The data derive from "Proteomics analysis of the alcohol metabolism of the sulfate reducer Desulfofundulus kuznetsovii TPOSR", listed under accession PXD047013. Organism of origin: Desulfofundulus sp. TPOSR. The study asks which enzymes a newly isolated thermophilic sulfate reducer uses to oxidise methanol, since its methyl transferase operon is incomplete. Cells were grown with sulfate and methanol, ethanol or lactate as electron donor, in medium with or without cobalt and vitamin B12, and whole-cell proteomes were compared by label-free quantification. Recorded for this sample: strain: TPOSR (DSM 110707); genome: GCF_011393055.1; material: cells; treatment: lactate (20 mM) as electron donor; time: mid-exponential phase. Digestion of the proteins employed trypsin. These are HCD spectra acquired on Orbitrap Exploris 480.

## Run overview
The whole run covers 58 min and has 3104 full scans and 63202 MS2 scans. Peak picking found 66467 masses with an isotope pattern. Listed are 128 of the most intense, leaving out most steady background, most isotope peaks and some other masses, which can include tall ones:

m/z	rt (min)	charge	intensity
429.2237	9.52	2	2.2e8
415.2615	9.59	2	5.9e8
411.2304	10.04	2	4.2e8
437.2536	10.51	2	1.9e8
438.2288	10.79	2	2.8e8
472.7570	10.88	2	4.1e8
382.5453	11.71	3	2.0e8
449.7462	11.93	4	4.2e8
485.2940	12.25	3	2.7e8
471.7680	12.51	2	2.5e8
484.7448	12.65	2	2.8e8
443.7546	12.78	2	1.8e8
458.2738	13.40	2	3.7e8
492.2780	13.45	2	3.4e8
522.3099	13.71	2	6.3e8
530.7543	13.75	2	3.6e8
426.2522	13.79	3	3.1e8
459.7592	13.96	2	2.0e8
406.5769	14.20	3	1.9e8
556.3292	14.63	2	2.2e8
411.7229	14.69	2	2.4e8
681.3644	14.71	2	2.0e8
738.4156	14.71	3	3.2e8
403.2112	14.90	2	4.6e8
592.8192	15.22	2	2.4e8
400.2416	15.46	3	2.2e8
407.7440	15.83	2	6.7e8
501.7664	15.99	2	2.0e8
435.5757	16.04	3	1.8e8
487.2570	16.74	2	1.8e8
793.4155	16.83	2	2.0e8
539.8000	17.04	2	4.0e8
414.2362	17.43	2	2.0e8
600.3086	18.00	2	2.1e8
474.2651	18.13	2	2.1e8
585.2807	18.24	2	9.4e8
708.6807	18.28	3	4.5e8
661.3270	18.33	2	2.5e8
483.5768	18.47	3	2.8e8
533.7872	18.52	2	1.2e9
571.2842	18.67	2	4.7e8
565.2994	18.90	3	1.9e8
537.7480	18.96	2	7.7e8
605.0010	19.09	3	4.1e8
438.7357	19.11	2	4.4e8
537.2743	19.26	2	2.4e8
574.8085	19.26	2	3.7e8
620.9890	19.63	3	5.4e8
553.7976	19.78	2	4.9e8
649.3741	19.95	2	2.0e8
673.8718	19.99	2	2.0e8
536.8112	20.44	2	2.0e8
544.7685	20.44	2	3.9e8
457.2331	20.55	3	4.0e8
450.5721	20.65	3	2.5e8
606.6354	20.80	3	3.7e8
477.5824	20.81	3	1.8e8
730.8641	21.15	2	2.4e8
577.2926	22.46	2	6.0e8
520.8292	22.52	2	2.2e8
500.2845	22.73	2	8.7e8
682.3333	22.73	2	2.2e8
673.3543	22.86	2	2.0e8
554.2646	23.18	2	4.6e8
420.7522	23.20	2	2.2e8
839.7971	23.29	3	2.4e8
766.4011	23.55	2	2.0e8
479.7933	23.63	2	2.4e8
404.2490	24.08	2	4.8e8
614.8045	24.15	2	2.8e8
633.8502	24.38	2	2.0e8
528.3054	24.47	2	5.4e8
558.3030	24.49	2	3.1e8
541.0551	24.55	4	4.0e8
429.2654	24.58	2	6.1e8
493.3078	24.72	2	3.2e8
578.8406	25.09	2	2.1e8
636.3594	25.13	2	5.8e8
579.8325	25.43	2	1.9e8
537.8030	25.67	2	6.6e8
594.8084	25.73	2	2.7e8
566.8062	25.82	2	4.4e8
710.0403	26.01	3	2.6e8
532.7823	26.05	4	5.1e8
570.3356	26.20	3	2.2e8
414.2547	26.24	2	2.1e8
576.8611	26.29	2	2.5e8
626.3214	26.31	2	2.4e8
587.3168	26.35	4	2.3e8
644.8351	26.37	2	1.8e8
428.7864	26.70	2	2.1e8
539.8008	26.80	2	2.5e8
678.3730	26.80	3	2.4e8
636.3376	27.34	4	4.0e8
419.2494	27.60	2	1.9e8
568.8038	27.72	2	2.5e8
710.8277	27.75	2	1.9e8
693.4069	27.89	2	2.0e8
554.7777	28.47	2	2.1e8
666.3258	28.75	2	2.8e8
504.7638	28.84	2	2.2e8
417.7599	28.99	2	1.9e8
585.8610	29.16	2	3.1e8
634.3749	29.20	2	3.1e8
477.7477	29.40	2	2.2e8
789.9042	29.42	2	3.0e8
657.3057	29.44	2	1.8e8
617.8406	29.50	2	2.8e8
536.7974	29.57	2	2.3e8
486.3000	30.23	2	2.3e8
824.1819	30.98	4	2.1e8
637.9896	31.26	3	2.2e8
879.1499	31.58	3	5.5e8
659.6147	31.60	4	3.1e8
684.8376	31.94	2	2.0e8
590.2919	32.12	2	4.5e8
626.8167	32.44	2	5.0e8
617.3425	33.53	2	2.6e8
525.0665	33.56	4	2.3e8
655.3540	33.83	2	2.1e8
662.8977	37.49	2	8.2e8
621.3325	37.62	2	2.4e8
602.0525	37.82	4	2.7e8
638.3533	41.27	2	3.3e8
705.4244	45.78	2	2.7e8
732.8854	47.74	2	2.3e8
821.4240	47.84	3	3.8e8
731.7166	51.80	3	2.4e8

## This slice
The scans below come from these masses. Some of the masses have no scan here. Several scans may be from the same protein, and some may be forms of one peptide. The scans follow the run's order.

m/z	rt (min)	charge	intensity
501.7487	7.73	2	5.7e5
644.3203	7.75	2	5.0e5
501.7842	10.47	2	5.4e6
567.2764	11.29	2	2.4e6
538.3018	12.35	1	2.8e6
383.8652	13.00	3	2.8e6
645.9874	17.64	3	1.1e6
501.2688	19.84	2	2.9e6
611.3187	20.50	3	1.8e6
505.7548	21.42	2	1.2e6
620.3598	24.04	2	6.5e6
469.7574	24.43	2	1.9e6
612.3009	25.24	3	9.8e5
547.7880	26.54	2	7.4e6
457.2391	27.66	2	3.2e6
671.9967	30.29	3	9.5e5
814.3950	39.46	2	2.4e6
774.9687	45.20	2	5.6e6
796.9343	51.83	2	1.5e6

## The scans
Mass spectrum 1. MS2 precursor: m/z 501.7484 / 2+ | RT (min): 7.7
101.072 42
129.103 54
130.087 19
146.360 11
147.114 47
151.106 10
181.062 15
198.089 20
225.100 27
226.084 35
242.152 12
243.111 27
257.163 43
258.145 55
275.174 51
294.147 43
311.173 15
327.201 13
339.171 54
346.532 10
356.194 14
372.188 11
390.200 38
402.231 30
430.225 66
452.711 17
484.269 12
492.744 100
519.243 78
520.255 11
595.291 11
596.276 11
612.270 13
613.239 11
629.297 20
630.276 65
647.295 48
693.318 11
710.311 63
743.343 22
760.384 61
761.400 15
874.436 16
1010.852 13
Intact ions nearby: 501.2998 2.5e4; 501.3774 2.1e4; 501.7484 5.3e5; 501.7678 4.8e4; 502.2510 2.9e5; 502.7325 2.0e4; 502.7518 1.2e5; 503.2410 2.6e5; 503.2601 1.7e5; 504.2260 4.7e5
What each peak is:
y1 147.114
y2 275.174
y3 390.200
y4 519.243
y5 647.295
y6 760.384
y7 874.436
b2 243.111
b3 356.194
y1-18 129.103
y1-17 130.087
y2-18 257.163
y2-17 258.145
y3-18 372.188
y5-18 629.297
y5-17 630.276
y6-17 743.343
b2-18 225.100
b2-17 226.084
b3-17 339.171
b5-18 595.291
b5-17 596.276
b6-18 710.311
a1 101.072
precursor-18^2 492.744
int. LQ 242.152
Top candidate: QNLQEDQK
Probability correct: 0.99
Alternative assignments: none close
Protein: ATP-binding protein (SAMN02745219_01082, A0A1M6E0A6, Desulfofundulus thermosubterraneus)

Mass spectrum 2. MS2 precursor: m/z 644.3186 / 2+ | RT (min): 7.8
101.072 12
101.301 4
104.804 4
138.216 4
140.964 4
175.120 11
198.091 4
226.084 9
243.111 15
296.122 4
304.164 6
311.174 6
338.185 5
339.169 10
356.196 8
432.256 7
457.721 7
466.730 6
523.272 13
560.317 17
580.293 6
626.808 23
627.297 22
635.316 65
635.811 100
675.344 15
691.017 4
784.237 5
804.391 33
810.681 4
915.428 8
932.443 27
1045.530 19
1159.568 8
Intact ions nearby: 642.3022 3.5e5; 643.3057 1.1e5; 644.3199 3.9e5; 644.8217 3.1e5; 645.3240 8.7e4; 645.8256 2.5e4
Compared with scan 1, this peptide measures about 285.14 Da heavier. The peaks in common include scan 1's b2 and b3. Shifted by that mass: scan 1's y1 to 432.256 (y3 here), y2 to 560.317 (y4 here), y3 to 675.344 (y5 here), y4 to 804.391 (y6 here), y5 to 932.443 (y7 here).
What each peak is:
y1 175.120
y2 304.164
y3 432.256
y4 560.317
y5 675.344
y6 804.391
y7 932.443
y7^2 466.730
y8 1045.530
y8^2 523.272
y9 1159.568
y9^2 580.293
b2 243.111
b3 356.196
y7-17 915.428
y7-18^2 457.721
b2-17 226.084
b3-18 338.185
b3-17 339.169
a1 101.072
precursor-18^2 635.316
precursor-17^2 635.811
Top candidate: QNLQEDQKER
Probability correct: 0.99
Alternative assignments: none close
Protein: ATP-binding protein (SAMN02745219_01082, A0A1M6E0A6, Desulfofundulus thermosubterraneus)

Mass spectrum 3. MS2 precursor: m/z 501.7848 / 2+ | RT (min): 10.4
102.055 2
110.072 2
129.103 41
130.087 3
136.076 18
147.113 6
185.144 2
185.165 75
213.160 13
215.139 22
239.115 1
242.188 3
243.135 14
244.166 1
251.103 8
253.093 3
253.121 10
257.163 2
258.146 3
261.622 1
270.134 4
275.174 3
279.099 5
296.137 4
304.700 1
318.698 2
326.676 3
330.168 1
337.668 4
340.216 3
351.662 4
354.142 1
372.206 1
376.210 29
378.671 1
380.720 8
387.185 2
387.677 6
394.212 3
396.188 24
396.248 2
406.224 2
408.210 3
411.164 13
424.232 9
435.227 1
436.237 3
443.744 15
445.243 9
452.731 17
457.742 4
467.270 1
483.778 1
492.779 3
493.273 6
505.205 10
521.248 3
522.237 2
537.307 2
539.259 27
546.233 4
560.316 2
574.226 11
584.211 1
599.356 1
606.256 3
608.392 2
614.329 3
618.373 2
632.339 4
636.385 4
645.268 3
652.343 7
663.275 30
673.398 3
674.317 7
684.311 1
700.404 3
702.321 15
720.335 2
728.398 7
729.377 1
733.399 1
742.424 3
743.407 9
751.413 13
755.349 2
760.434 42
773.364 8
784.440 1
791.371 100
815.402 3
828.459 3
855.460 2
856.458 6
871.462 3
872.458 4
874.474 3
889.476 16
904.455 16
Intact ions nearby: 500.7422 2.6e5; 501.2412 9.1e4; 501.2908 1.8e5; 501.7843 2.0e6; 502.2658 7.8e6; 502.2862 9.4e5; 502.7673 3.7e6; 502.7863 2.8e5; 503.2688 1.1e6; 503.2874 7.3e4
What each peak is:
y1 147.113
y2 275.174
y4 560.316
y5 673.398
y6 760.434
y6^2 380.720
y7 889.476
y7^2 445.243
b2 243.135
b3 330.168
b5 599.356
b6 728.398
b7 856.458
y1-18 129.103
y1-17 130.087
y2-18 257.163
y2-17 258.146
y3-17 387.185
y6-18 742.424
y6-17 743.407
y6-17^2 372.206
y7-18 871.462
y7-17 872.458
y7-18^2 436.237
a2 215.139
a6 700.404
a7 828.459
precursor-18^2 492.779
precursor-17^2 493.273
imm(E) 102.055
Top candidate: LESLREQK
Probability correct: 0.99
Alternative assignments: none close
Protein: ATP-binding protein (SAMN02745219_01082, A0A1M6E0A6, Desulfofundulus thermosubterraneus)

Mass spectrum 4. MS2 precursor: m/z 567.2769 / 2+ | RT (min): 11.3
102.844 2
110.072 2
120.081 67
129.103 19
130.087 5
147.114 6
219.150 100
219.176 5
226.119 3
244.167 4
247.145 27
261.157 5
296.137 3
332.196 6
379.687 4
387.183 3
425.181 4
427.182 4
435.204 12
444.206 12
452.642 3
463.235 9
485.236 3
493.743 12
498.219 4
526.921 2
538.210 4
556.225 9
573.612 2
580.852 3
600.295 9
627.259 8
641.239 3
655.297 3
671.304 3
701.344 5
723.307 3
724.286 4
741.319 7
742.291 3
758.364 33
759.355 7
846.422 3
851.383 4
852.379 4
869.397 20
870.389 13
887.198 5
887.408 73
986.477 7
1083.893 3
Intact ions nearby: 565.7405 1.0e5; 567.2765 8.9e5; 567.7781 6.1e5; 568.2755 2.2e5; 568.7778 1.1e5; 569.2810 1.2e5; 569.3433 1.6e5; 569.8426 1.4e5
What each peak is:
y1 147.114
y2 261.157
y3 332.196
y4 463.235
y5 600.295
y6 701.344
y7 758.364
y7^2 379.687
y8 887.408
y8^2 444.206
y9 986.477
y9^2 493.743
b2 247.145
y1-18 129.103
y1-17 130.087
y8-18 869.397
y8-17 870.389
y8-18^2 435.204
a2 219.150
int. GTH 296.137
int. EGTH 425.181
imm(H) 110.072
imm(F) 120.081
Top candidate: FVEGTHMANK
Probability correct: 0.99
Alternative assignments: none close
Protein: ATP-binding protein (SAMN02745219_01082, A0A1M6E0A6, Desulfofundulus thermosubterraneus)

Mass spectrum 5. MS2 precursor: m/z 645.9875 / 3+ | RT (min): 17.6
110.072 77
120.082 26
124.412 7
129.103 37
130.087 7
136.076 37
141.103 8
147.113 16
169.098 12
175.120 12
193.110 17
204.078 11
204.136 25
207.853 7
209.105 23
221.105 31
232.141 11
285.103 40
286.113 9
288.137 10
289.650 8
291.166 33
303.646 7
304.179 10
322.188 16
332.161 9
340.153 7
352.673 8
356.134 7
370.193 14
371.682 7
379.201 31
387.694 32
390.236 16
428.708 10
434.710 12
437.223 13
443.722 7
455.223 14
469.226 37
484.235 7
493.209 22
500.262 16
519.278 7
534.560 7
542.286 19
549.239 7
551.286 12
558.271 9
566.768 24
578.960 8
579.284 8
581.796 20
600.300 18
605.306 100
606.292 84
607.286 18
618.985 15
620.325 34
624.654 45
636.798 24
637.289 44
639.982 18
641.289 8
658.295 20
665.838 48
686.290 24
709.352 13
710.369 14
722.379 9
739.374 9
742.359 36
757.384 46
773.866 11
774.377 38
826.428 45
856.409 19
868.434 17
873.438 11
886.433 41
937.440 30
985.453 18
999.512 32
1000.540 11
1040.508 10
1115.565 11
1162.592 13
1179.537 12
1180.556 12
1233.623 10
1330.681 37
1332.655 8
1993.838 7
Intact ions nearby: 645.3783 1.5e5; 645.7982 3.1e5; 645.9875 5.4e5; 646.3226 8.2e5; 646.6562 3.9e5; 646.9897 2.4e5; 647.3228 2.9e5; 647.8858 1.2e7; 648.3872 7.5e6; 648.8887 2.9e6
What each peak is:
y1 147.113
y2 204.136
y3 291.166
y4 390.236
y5 519.278
y6 620.325
y7 757.384
y7^2 379.201
y8 886.433
y8^2 443.722
y9 999.512
y9^2 500.262
y10 1162.592
y10^2 581.796
y11 1233.623
y12 1330.681
y12^2 665.838
y13^2 722.379
y15^2 826.428
y15^3 551.286
y16^3 600.300
b2 285.103
b4 493.209
b5 606.292
b5^2 303.646
b7 774.377
b7^2 387.694
b8 937.440
b8^2 469.226
b12^2 709.352
b13^2 773.866
y1-18 129.103
y1-17 130.087
y7-18 739.374
y7-18^2 370.193
y8-18 868.434
y8-18^2 434.710
b2-64 221.105
b5-64 542.286
b8-64 873.438
b10-64 1115.565
precursor-64^3 624.654
precursor-18^3 639.982
int. PA-28 141.103
int. PA 169.098
int. HA 209.105
int. HAL 322.188
int. PAY 332.161
imm(H) 110.072
imm(Y) 136.076
Top candidate: HM(ox)HALPAYLEHTEVSGK
Probability correct: 0.85
Alternative assignments: H(ox)MHALPAYLEHTEVSGK, probability 0.10
Protein: ATP-binding protein (SAMN02745219_01082, A0A1M6E0A6, Desulfofundulus thermosubterraneus)

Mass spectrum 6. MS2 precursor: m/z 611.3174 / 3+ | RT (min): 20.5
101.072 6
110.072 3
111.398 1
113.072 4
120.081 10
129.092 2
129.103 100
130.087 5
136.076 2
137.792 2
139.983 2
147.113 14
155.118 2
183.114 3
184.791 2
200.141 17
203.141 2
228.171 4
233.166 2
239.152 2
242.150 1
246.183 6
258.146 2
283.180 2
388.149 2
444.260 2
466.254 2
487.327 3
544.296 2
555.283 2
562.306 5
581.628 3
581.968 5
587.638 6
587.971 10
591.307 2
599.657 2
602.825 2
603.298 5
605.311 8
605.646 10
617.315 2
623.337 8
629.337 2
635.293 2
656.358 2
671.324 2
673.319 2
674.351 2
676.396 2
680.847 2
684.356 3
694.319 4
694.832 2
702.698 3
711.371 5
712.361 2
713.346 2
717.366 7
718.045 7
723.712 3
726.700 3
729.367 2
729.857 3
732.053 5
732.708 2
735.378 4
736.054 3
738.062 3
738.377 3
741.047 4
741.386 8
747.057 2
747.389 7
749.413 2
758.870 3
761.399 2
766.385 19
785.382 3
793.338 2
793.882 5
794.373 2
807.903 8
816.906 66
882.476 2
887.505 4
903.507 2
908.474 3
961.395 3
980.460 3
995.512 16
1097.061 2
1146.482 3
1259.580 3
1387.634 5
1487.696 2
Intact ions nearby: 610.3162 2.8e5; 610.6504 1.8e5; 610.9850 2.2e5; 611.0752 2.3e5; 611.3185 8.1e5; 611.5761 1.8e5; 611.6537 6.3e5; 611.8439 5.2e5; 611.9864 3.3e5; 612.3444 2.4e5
What each peak is:
y1 147.113
y2 246.183
y4 487.327
y8^2 544.296
y10^2 623.337
y11^2 680.847
y13^2 766.385
y14^2 816.906
y15^3 587.638
b2 200.141
b12^2 673.319
b13^2 729.857
b14^2 793.882
y1-18 129.103
y1-17 130.087
y2-18 228.171
y12-17^2 729.367
y14-18^2 807.903
b2-17 183.114
b3-18 283.180
b14-17^2 785.382
precursor-18^3 605.311
precursor-17^3 605.646
int. TGND 388.149
imm(Q) 101.072
y15^3 13C 587.971
Top candidate: AKTGNDSAWREELQVK
Probability correct: 0.99
Alternative assignments: none close
Protein: ATP-binding protein (SAMN02745219_01082, A0A1M6E0A6, Desulfofundulus thermosubterraneus)

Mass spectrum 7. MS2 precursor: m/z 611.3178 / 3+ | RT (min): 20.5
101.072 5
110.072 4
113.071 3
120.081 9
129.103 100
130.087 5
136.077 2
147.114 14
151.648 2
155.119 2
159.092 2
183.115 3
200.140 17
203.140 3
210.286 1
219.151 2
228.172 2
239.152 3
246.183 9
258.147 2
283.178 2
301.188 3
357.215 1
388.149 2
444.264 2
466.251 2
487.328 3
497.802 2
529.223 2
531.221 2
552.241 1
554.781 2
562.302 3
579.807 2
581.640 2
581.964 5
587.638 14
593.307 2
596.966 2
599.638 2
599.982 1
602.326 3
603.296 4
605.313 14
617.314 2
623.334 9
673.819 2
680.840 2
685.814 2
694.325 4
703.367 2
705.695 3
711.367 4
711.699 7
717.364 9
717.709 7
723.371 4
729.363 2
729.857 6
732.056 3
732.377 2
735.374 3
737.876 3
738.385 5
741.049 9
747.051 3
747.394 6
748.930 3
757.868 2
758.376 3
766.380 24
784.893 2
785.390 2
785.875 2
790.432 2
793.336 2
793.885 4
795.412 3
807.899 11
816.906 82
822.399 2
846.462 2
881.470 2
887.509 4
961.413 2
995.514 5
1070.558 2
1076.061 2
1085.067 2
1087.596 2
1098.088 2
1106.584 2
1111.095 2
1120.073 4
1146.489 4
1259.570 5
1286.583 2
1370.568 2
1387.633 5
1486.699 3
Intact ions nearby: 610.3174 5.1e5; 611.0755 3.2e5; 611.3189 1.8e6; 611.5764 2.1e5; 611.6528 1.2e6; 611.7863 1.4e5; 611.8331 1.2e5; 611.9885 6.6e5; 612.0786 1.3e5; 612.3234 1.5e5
Same precursor as scan 6 and at about the same time. The peaks in common include that scan's y1, y2, y4, y10^2, y11^2, y13^2, y14^2 and y15^3.
What each peak is:
y1 147.114
y2 246.183
y4 487.328
y8 1087.596
y10^2 623.334
y11^2 680.840
y12^2 737.876
y13^2 766.380
y14^2 816.906
y15^3 587.638
b2 200.140
b3 301.188
b13^2 729.857
b14^2 793.885
y1-18 129.103
y1-17 130.087
y2-18 228.172
y3-17 357.215
y8-17 1070.558
y12-17^2 729.363
y13-17^2 757.868
y14-18^2 807.899
b2-17 183.115
b3-18 283.178
b14-18^2 784.893
precursor-18^3 605.313
int. TGND 388.149
imm(Q) 101.072
imm(W) 159.092
y13-17^2 13C 758.376
b14-18^2 13C 785.390
Top candidate: AKTGNDSAWREELQVK
Probability correct: 0.99
Alternative assignments: none close
Protein: ATP-binding protein (SAMN02745219_01082, A0A1M6E0A6, Desulfofundulus thermosubterraneus)

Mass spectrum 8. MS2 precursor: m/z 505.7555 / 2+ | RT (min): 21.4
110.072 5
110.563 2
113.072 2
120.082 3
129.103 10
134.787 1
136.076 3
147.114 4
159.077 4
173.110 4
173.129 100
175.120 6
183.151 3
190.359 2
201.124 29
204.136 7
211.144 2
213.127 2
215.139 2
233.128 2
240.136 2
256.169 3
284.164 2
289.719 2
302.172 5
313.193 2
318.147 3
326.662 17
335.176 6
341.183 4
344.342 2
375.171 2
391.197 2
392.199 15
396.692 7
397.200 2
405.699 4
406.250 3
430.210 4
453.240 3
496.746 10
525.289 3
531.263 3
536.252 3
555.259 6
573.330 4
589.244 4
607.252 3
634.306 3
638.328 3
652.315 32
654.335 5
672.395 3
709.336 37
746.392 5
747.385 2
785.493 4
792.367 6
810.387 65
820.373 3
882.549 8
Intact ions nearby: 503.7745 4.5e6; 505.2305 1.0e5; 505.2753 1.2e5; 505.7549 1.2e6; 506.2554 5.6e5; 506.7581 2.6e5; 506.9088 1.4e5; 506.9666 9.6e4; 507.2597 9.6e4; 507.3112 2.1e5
What each peak is:
y1 147.114
y2 204.136
y3 335.176
y4 392.199
y5 555.259
y6 652.315
y6^2 326.662
y7 709.336
y8 810.387
y8^2 405.699
b2 201.124
b3 302.172
y1-18 129.103
y3-17 318.147
y4-17 375.171
y8-18 792.367
y8-18^2 396.692
y9-18^2 453.240
b3-18 284.164
b4-18 341.183
a2 173.129
precursor-18^2 496.746
int. TG 159.077
int. LT 215.139
imm(Y) 136.076
Top candidate: SLTGPYGMGK
Probability correct: 0.99
Alternative assignments: none close
Protein: ATP-binding protein (SAMN02745219_01082, A0A1M6E0A6, Desulfofundulus thermosubterraneus)

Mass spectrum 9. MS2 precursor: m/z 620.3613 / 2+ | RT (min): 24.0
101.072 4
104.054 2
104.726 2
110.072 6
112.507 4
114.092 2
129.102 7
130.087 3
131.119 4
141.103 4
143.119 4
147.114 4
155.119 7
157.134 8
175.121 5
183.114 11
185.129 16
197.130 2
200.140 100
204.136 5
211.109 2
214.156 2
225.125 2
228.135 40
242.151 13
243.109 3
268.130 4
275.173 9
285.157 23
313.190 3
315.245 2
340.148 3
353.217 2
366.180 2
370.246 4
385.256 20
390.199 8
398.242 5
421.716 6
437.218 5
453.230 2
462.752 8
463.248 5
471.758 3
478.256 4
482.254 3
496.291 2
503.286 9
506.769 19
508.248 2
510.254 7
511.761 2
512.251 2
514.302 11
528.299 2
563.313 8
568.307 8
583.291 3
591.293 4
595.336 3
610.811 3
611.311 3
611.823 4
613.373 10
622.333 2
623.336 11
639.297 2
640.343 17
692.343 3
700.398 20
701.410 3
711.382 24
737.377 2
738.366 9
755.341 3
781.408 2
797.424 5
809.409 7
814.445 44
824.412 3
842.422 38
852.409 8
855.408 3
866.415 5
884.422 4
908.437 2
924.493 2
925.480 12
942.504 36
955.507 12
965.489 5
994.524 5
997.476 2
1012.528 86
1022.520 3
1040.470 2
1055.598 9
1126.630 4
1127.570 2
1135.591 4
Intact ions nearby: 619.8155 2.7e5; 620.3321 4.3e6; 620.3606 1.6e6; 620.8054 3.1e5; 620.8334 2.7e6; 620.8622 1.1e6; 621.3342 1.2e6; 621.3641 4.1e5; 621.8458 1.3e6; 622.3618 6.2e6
What each peak is:
y1 175.121
y3 385.256
y4 514.302
y5 613.373
y6 700.398
y7 814.445
y8 942.504
y8^2 471.758
y9 1055.598
y9^2 528.299
y10 1126.630
b2 185.129
y4-18 496.291
y7-17 797.424
y8-18 924.493
y8-17 925.480
y8-18^2 462.752
y8-17^2 463.248
a2 157.134
int. AIQ 313.190
imm(Q) 101.072
Top candidate: LAIQNSVEPIR
Probability correct: 0.99
Alternative assignments: none close
Protein: ATP-binding protein (SAMN02745219_01082, A0A1M6E0A6, Desulfofundulus thermosubterraneus)
Probable second peptide in the scan: LSGQYTGPFDR (2+), giving y3 437.218, y5 591.293, y6 692.343, y7 855.408

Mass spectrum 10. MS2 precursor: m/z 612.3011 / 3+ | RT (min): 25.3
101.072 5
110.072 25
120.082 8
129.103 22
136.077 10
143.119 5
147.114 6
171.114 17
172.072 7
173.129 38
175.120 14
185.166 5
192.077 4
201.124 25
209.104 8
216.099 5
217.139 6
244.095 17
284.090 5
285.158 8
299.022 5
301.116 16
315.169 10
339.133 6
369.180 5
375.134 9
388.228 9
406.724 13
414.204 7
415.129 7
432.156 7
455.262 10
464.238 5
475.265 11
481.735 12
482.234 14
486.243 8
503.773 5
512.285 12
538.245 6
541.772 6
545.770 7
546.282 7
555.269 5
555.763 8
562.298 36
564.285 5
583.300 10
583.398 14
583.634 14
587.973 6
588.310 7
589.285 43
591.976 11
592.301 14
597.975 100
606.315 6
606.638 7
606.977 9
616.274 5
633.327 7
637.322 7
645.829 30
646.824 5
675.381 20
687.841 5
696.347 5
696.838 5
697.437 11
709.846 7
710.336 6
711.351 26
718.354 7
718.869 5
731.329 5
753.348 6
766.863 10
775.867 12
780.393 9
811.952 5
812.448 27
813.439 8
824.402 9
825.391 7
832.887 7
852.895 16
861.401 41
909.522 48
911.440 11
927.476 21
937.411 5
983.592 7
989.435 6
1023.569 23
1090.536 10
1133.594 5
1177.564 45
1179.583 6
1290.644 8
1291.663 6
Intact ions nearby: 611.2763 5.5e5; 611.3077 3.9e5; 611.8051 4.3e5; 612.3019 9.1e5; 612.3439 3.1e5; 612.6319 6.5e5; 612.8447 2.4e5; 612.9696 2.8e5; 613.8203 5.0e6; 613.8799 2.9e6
What each peak is:
y1 175.120
y4 388.228
y5 475.265
y6 562.298
y7 675.381
y8 812.448
y8^2 406.724
y9 927.476
y9^2 464.238
y10 1090.536
y10^2 545.770
y11 1177.564
y11^2 589.285
y12 1290.644
y12^2 645.829
y13^2 711.351
y14^2 775.867
y15^2 832.887
y16^2 861.401
b2 171.114
b3 285.158
b4 414.204
y12-17^2 637.322
y14-18^2 766.863
y16-17^2 852.895
a2 143.119
int. GNE 301.116
int. NEM 375.134
int. GNEM 432.156
imm(H) 110.072
imm(Y) 136.077
Top candidate: IGNEMISYDHLSSAAAR
Probability correct: 0.99
Alternative assignments: none close
Protein: ATP-binding protein (SAMN02745219_01082, A0A1M6E0A6, Desulfofundulus thermosubterraneus)

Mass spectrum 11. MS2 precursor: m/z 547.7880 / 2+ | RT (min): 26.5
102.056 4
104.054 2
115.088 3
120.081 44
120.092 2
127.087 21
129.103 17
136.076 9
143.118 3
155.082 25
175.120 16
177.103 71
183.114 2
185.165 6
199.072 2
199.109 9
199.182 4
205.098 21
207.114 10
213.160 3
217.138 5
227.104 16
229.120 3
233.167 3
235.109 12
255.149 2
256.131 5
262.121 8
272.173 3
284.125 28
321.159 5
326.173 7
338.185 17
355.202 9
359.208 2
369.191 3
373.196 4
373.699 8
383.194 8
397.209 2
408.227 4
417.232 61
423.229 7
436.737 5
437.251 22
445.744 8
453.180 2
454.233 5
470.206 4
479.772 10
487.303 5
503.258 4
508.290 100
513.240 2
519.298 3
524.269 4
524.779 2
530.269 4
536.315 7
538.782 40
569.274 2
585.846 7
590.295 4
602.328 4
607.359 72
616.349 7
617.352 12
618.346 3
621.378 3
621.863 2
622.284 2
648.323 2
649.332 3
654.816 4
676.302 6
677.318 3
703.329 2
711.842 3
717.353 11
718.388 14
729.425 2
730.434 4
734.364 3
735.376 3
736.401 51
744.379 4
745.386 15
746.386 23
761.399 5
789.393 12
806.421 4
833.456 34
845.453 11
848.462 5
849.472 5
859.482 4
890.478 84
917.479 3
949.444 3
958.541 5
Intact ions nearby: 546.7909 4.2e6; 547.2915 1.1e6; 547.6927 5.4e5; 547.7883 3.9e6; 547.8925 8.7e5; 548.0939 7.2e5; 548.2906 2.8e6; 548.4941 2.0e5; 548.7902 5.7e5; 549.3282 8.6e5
What each peak is:
y1 175.120
y2 338.185
y3 437.251
y4 508.290
y5 607.359
y6 736.401
y7 833.456
y7^2 417.232
y8 890.478
y8^2 445.744
b2 205.098
b3 262.121
y2-17 321.159
y6-18 718.388
y7-18^2 408.227
y8-18^2 436.737
b5-18 470.206
b6-18 569.274
a2 177.103
precursor-18^2 538.782
int. GP-28 127.087
int. GP 155.082
int. PE-28 199.109
int. PE 227.104
int. EV 229.120
int. GPE 284.125
int. PEV 326.173
int. GPEV 383.194
int. PEVA 397.209
imm(E) 102.056
imm(F) 120.081
imm(Y) 136.076
Top candidate: GFGPEVAVYR
Probability correct: 0.99
Alternative assignments: none close
Protein: ATP-binding protein (SAMN02745219_01082, A0A1M6E0A6, Desulfofundulus thermosubterraneus)

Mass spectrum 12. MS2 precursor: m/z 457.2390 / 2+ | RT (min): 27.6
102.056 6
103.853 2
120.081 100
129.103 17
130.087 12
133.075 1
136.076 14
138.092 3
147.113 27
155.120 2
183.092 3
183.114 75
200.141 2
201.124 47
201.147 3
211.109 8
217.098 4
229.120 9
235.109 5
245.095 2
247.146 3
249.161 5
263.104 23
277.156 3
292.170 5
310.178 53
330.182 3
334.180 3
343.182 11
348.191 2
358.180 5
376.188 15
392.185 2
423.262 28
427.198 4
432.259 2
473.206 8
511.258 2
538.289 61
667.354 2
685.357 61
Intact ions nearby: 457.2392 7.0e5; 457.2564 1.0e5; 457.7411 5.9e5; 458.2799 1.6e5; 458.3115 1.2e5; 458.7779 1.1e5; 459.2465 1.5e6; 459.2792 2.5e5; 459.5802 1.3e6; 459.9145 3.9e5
What each peak is:
y1 147.113
y2 310.178
y3 423.262
y4 538.289
y5 685.357
y5^2 343.182
b2 229.120
b3 376.188
y1-18 129.103
y1-17 130.087
y5-18 667.354
y5-18^2 334.180
b2-18 211.109
b3-18 358.180
b4-18 473.206
a1 102.056
a2 201.124
a3 348.191
int. FD-28 235.109
int. VF 247.146
int. IY-28 249.161
int. FD 263.104
int. IY 277.156
int. DIY 392.185
imm(F) 120.081
imm(Y) 136.076
Top candidate: EVFDIYK
Probability correct: 0.99
Alternative assignments: none close
Protein: ATP-binding protein (SAMN02745219_01082, A0A1M6E0A6, Desulfofundulus thermosubterraneus)

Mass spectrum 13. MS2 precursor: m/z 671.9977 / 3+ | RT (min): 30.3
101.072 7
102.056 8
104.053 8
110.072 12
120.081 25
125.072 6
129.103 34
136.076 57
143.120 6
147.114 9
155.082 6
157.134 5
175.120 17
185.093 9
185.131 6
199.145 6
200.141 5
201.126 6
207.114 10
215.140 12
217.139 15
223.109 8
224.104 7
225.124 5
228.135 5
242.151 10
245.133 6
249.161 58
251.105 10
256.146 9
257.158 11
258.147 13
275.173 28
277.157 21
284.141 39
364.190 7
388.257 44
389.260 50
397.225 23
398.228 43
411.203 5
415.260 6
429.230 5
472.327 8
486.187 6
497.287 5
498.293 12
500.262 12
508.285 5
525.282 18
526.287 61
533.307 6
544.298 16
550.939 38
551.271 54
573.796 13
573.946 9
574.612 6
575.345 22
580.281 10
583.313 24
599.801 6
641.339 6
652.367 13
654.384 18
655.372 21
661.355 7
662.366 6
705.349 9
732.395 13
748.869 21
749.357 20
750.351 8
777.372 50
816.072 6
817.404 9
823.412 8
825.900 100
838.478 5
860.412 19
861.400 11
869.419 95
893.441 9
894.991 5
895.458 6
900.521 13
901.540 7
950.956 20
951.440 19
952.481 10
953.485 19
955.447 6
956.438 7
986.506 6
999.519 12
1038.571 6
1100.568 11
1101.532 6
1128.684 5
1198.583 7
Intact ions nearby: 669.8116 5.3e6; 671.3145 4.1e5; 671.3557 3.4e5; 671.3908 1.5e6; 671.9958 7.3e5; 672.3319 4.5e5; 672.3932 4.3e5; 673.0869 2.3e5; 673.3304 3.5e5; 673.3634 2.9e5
What each peak is:
y1 175.120
y9^2 583.313
y11^2 705.349
y12^2 748.869
y13^2 777.372
y14^2 825.900
y14^3 550.939
y15^2 869.419
y16^2 950.956
b2 277.157
b3 364.190
y4-17 500.262
y6-17 750.351
y15-18^2 860.412
a2 249.161
int. PGSED 486.187
imm(E) 102.056
imm(Y) 136.076
y14^3 13C 551.271
Top candidate: LYSPGSEDVLWYSEGRR
Probability correct: 0.99
Alternative assignments: none close
Protein: ATP-binding protein (SAMN02745219_01082, A0A1M6E0A6, Desulfofundulus thermosubterraneus)

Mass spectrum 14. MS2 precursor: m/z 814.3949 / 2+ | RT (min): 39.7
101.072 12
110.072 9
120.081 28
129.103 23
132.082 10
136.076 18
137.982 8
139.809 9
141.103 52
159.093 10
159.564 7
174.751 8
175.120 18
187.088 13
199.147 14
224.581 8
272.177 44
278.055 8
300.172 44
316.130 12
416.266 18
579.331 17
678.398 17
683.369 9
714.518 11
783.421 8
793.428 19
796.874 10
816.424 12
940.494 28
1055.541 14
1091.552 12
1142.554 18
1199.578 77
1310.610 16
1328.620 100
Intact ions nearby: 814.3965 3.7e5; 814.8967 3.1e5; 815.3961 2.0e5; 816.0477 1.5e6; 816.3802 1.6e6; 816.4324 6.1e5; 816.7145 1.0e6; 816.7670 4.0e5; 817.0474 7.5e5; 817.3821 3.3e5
What each peak is:
y1 175.120
y4 416.266
y5 579.331
y6 678.398
y7 793.428
y8 940.494
y10 1142.554
y11 1199.578
y12 1328.620
b2 300.172
y12-18 1310.610
a2 272.177
int. WE 316.130
imm(F) 120.081
imm(Y) 136.076
imm(W) 159.093
Top candidate: LWEGSDFDVYGALR
Probability correct: 0.99
Alternative assignments: none close
Protein: ATP-binding protein (SAMN02745219_01082, A0A1M6E0A6, Desulfofundulus thermosubterraneus)

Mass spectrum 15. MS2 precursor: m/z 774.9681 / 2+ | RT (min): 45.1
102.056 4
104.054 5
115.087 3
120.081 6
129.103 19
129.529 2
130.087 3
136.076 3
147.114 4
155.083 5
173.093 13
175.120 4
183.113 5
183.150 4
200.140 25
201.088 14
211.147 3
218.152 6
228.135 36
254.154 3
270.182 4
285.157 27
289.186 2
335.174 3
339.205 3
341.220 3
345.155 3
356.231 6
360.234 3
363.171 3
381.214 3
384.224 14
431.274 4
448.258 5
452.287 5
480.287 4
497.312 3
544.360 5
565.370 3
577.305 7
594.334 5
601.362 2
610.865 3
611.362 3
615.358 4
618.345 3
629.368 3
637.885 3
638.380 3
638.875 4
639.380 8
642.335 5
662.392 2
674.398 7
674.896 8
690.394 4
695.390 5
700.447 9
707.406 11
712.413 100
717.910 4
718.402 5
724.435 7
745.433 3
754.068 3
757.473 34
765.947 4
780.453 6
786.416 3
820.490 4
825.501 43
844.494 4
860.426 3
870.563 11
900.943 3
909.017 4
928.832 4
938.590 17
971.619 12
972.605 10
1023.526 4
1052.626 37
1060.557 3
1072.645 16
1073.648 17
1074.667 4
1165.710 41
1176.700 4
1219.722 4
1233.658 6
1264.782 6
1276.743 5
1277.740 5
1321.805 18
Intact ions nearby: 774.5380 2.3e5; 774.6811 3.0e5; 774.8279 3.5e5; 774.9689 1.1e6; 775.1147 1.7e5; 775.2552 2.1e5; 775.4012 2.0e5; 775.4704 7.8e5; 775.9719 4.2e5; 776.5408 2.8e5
What each peak is:
y1 175.120
y6 615.358
y7 712.413
y8 825.501
y9 938.590
y10 1052.626
y11 1165.710
y12 1264.782
y13 1321.805
b2 228.135
b3 285.157
b4 384.224
b5 497.312
b6 611.362
b7 724.435
y7-17 695.390
b5-17 480.287
b6-17 594.334
b7-17 707.406
b8-17 820.490
a2 200.140
a4 356.231
int. PG 155.083
int. LP-28 183.150
int. LP 211.147
int. IGV 270.182
int. LNL 341.220
Top candidate: NIGVLNLLPGNLGVR
Probability correct: 0.99
Alternative assignments: none close
Protein: ATP-binding protein (SAMN02745219_01082, A0A1M6E0A6, Desulfofundulus thermosubterraneus)

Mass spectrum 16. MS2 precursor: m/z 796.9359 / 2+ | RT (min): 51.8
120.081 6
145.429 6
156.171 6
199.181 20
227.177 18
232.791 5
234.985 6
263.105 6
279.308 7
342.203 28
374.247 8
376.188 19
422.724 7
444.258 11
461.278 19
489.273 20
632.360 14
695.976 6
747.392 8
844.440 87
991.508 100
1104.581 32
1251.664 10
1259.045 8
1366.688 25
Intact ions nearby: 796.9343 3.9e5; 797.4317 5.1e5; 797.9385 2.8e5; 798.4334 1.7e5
What each peak is:
y5 632.360
y6 747.392
y7 844.440
y7^2 422.724
y8 991.508
y9 1104.581
y10 1251.664
y11 1366.688
b2 227.177
b3 342.203
b4 489.273
a2 199.181
a4 461.278
int. DF 263.105
int. LDF 376.188
imm(F) 120.081
Top candidate: LLDFIFPDMNIVR
Probability correct: 0.99
Alternative assignments: none close
Protein: ATP-binding protein (SAMN02745219_01082, A0A1M6E0A6, Desulfofundulus thermosubterraneus)

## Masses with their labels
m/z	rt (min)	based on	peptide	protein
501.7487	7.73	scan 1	QNLQEDQK	ATP-binding protein (A0A1M6E0A6)
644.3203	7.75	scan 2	QNLQEDQKER	ATP-binding protein (A0A1M6E0A6)
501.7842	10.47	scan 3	LESLREQK	ATP-binding protein (A0A1M6E0A6)
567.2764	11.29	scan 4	FVEGTHMANK	ATP-binding protein (A0A1M6E0A6)
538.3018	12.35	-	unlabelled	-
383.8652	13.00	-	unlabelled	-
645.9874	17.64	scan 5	HM(ox)HALPAYLEHTEVSGK (site uncertain)	ATP-binding protein (A0A1M6E0A6)
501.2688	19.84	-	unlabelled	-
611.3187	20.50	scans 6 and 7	AKTGNDSAWREELQVK	ATP-binding protein (A0A1M6E0A6)
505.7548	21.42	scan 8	SLTGPYGMGK	ATP-binding protein (A0A1M6E0A6)
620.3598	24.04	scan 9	LAIQNSVEPIR	ATP-binding protein (A0A1M6E0A6)
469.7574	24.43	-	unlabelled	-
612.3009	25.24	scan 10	IGNEMISYDHLSSAAAR	ATP-binding protein (A0A1M6E0A6)
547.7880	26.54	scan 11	GFGPEVAVYR	ATP-binding protein (A0A1M6E0A6)
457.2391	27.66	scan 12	EVFDIYK	ATP-binding protein (A0A1M6E0A6)
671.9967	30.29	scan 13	LYSPGSEDVLWYSEGRR	ATP-binding protein (A0A1M6E0A6)
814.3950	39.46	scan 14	LWEGSDFDVYGALR	ATP-binding protein (A0A1M6E0A6)
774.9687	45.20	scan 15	NIGVLNLLPGNLGVR	ATP-binding protein (A0A1M6E0A6)
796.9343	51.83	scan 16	LLDFIFPDMNIVR	ATP-binding protein (A0A1M6E0A6)

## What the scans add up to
- Scans 1, 2, 3, 4, 5, 6, 7, 8, 9, 10, 11, 12, 13, 14, 15 and 16: 15 peptides of ATP-binding protein (SAMN02745219_01082, A0A1M6E0A6, Desulfofundulus thermosubterraneus). These scans cover residues 3-15, 58-67, 156-163, 274-283, 294-303, 347-363, 418-432, 477-490, 635-651, 678-694, 716-725, 849-855, 907-917 and 933-948 of its 1134 residues.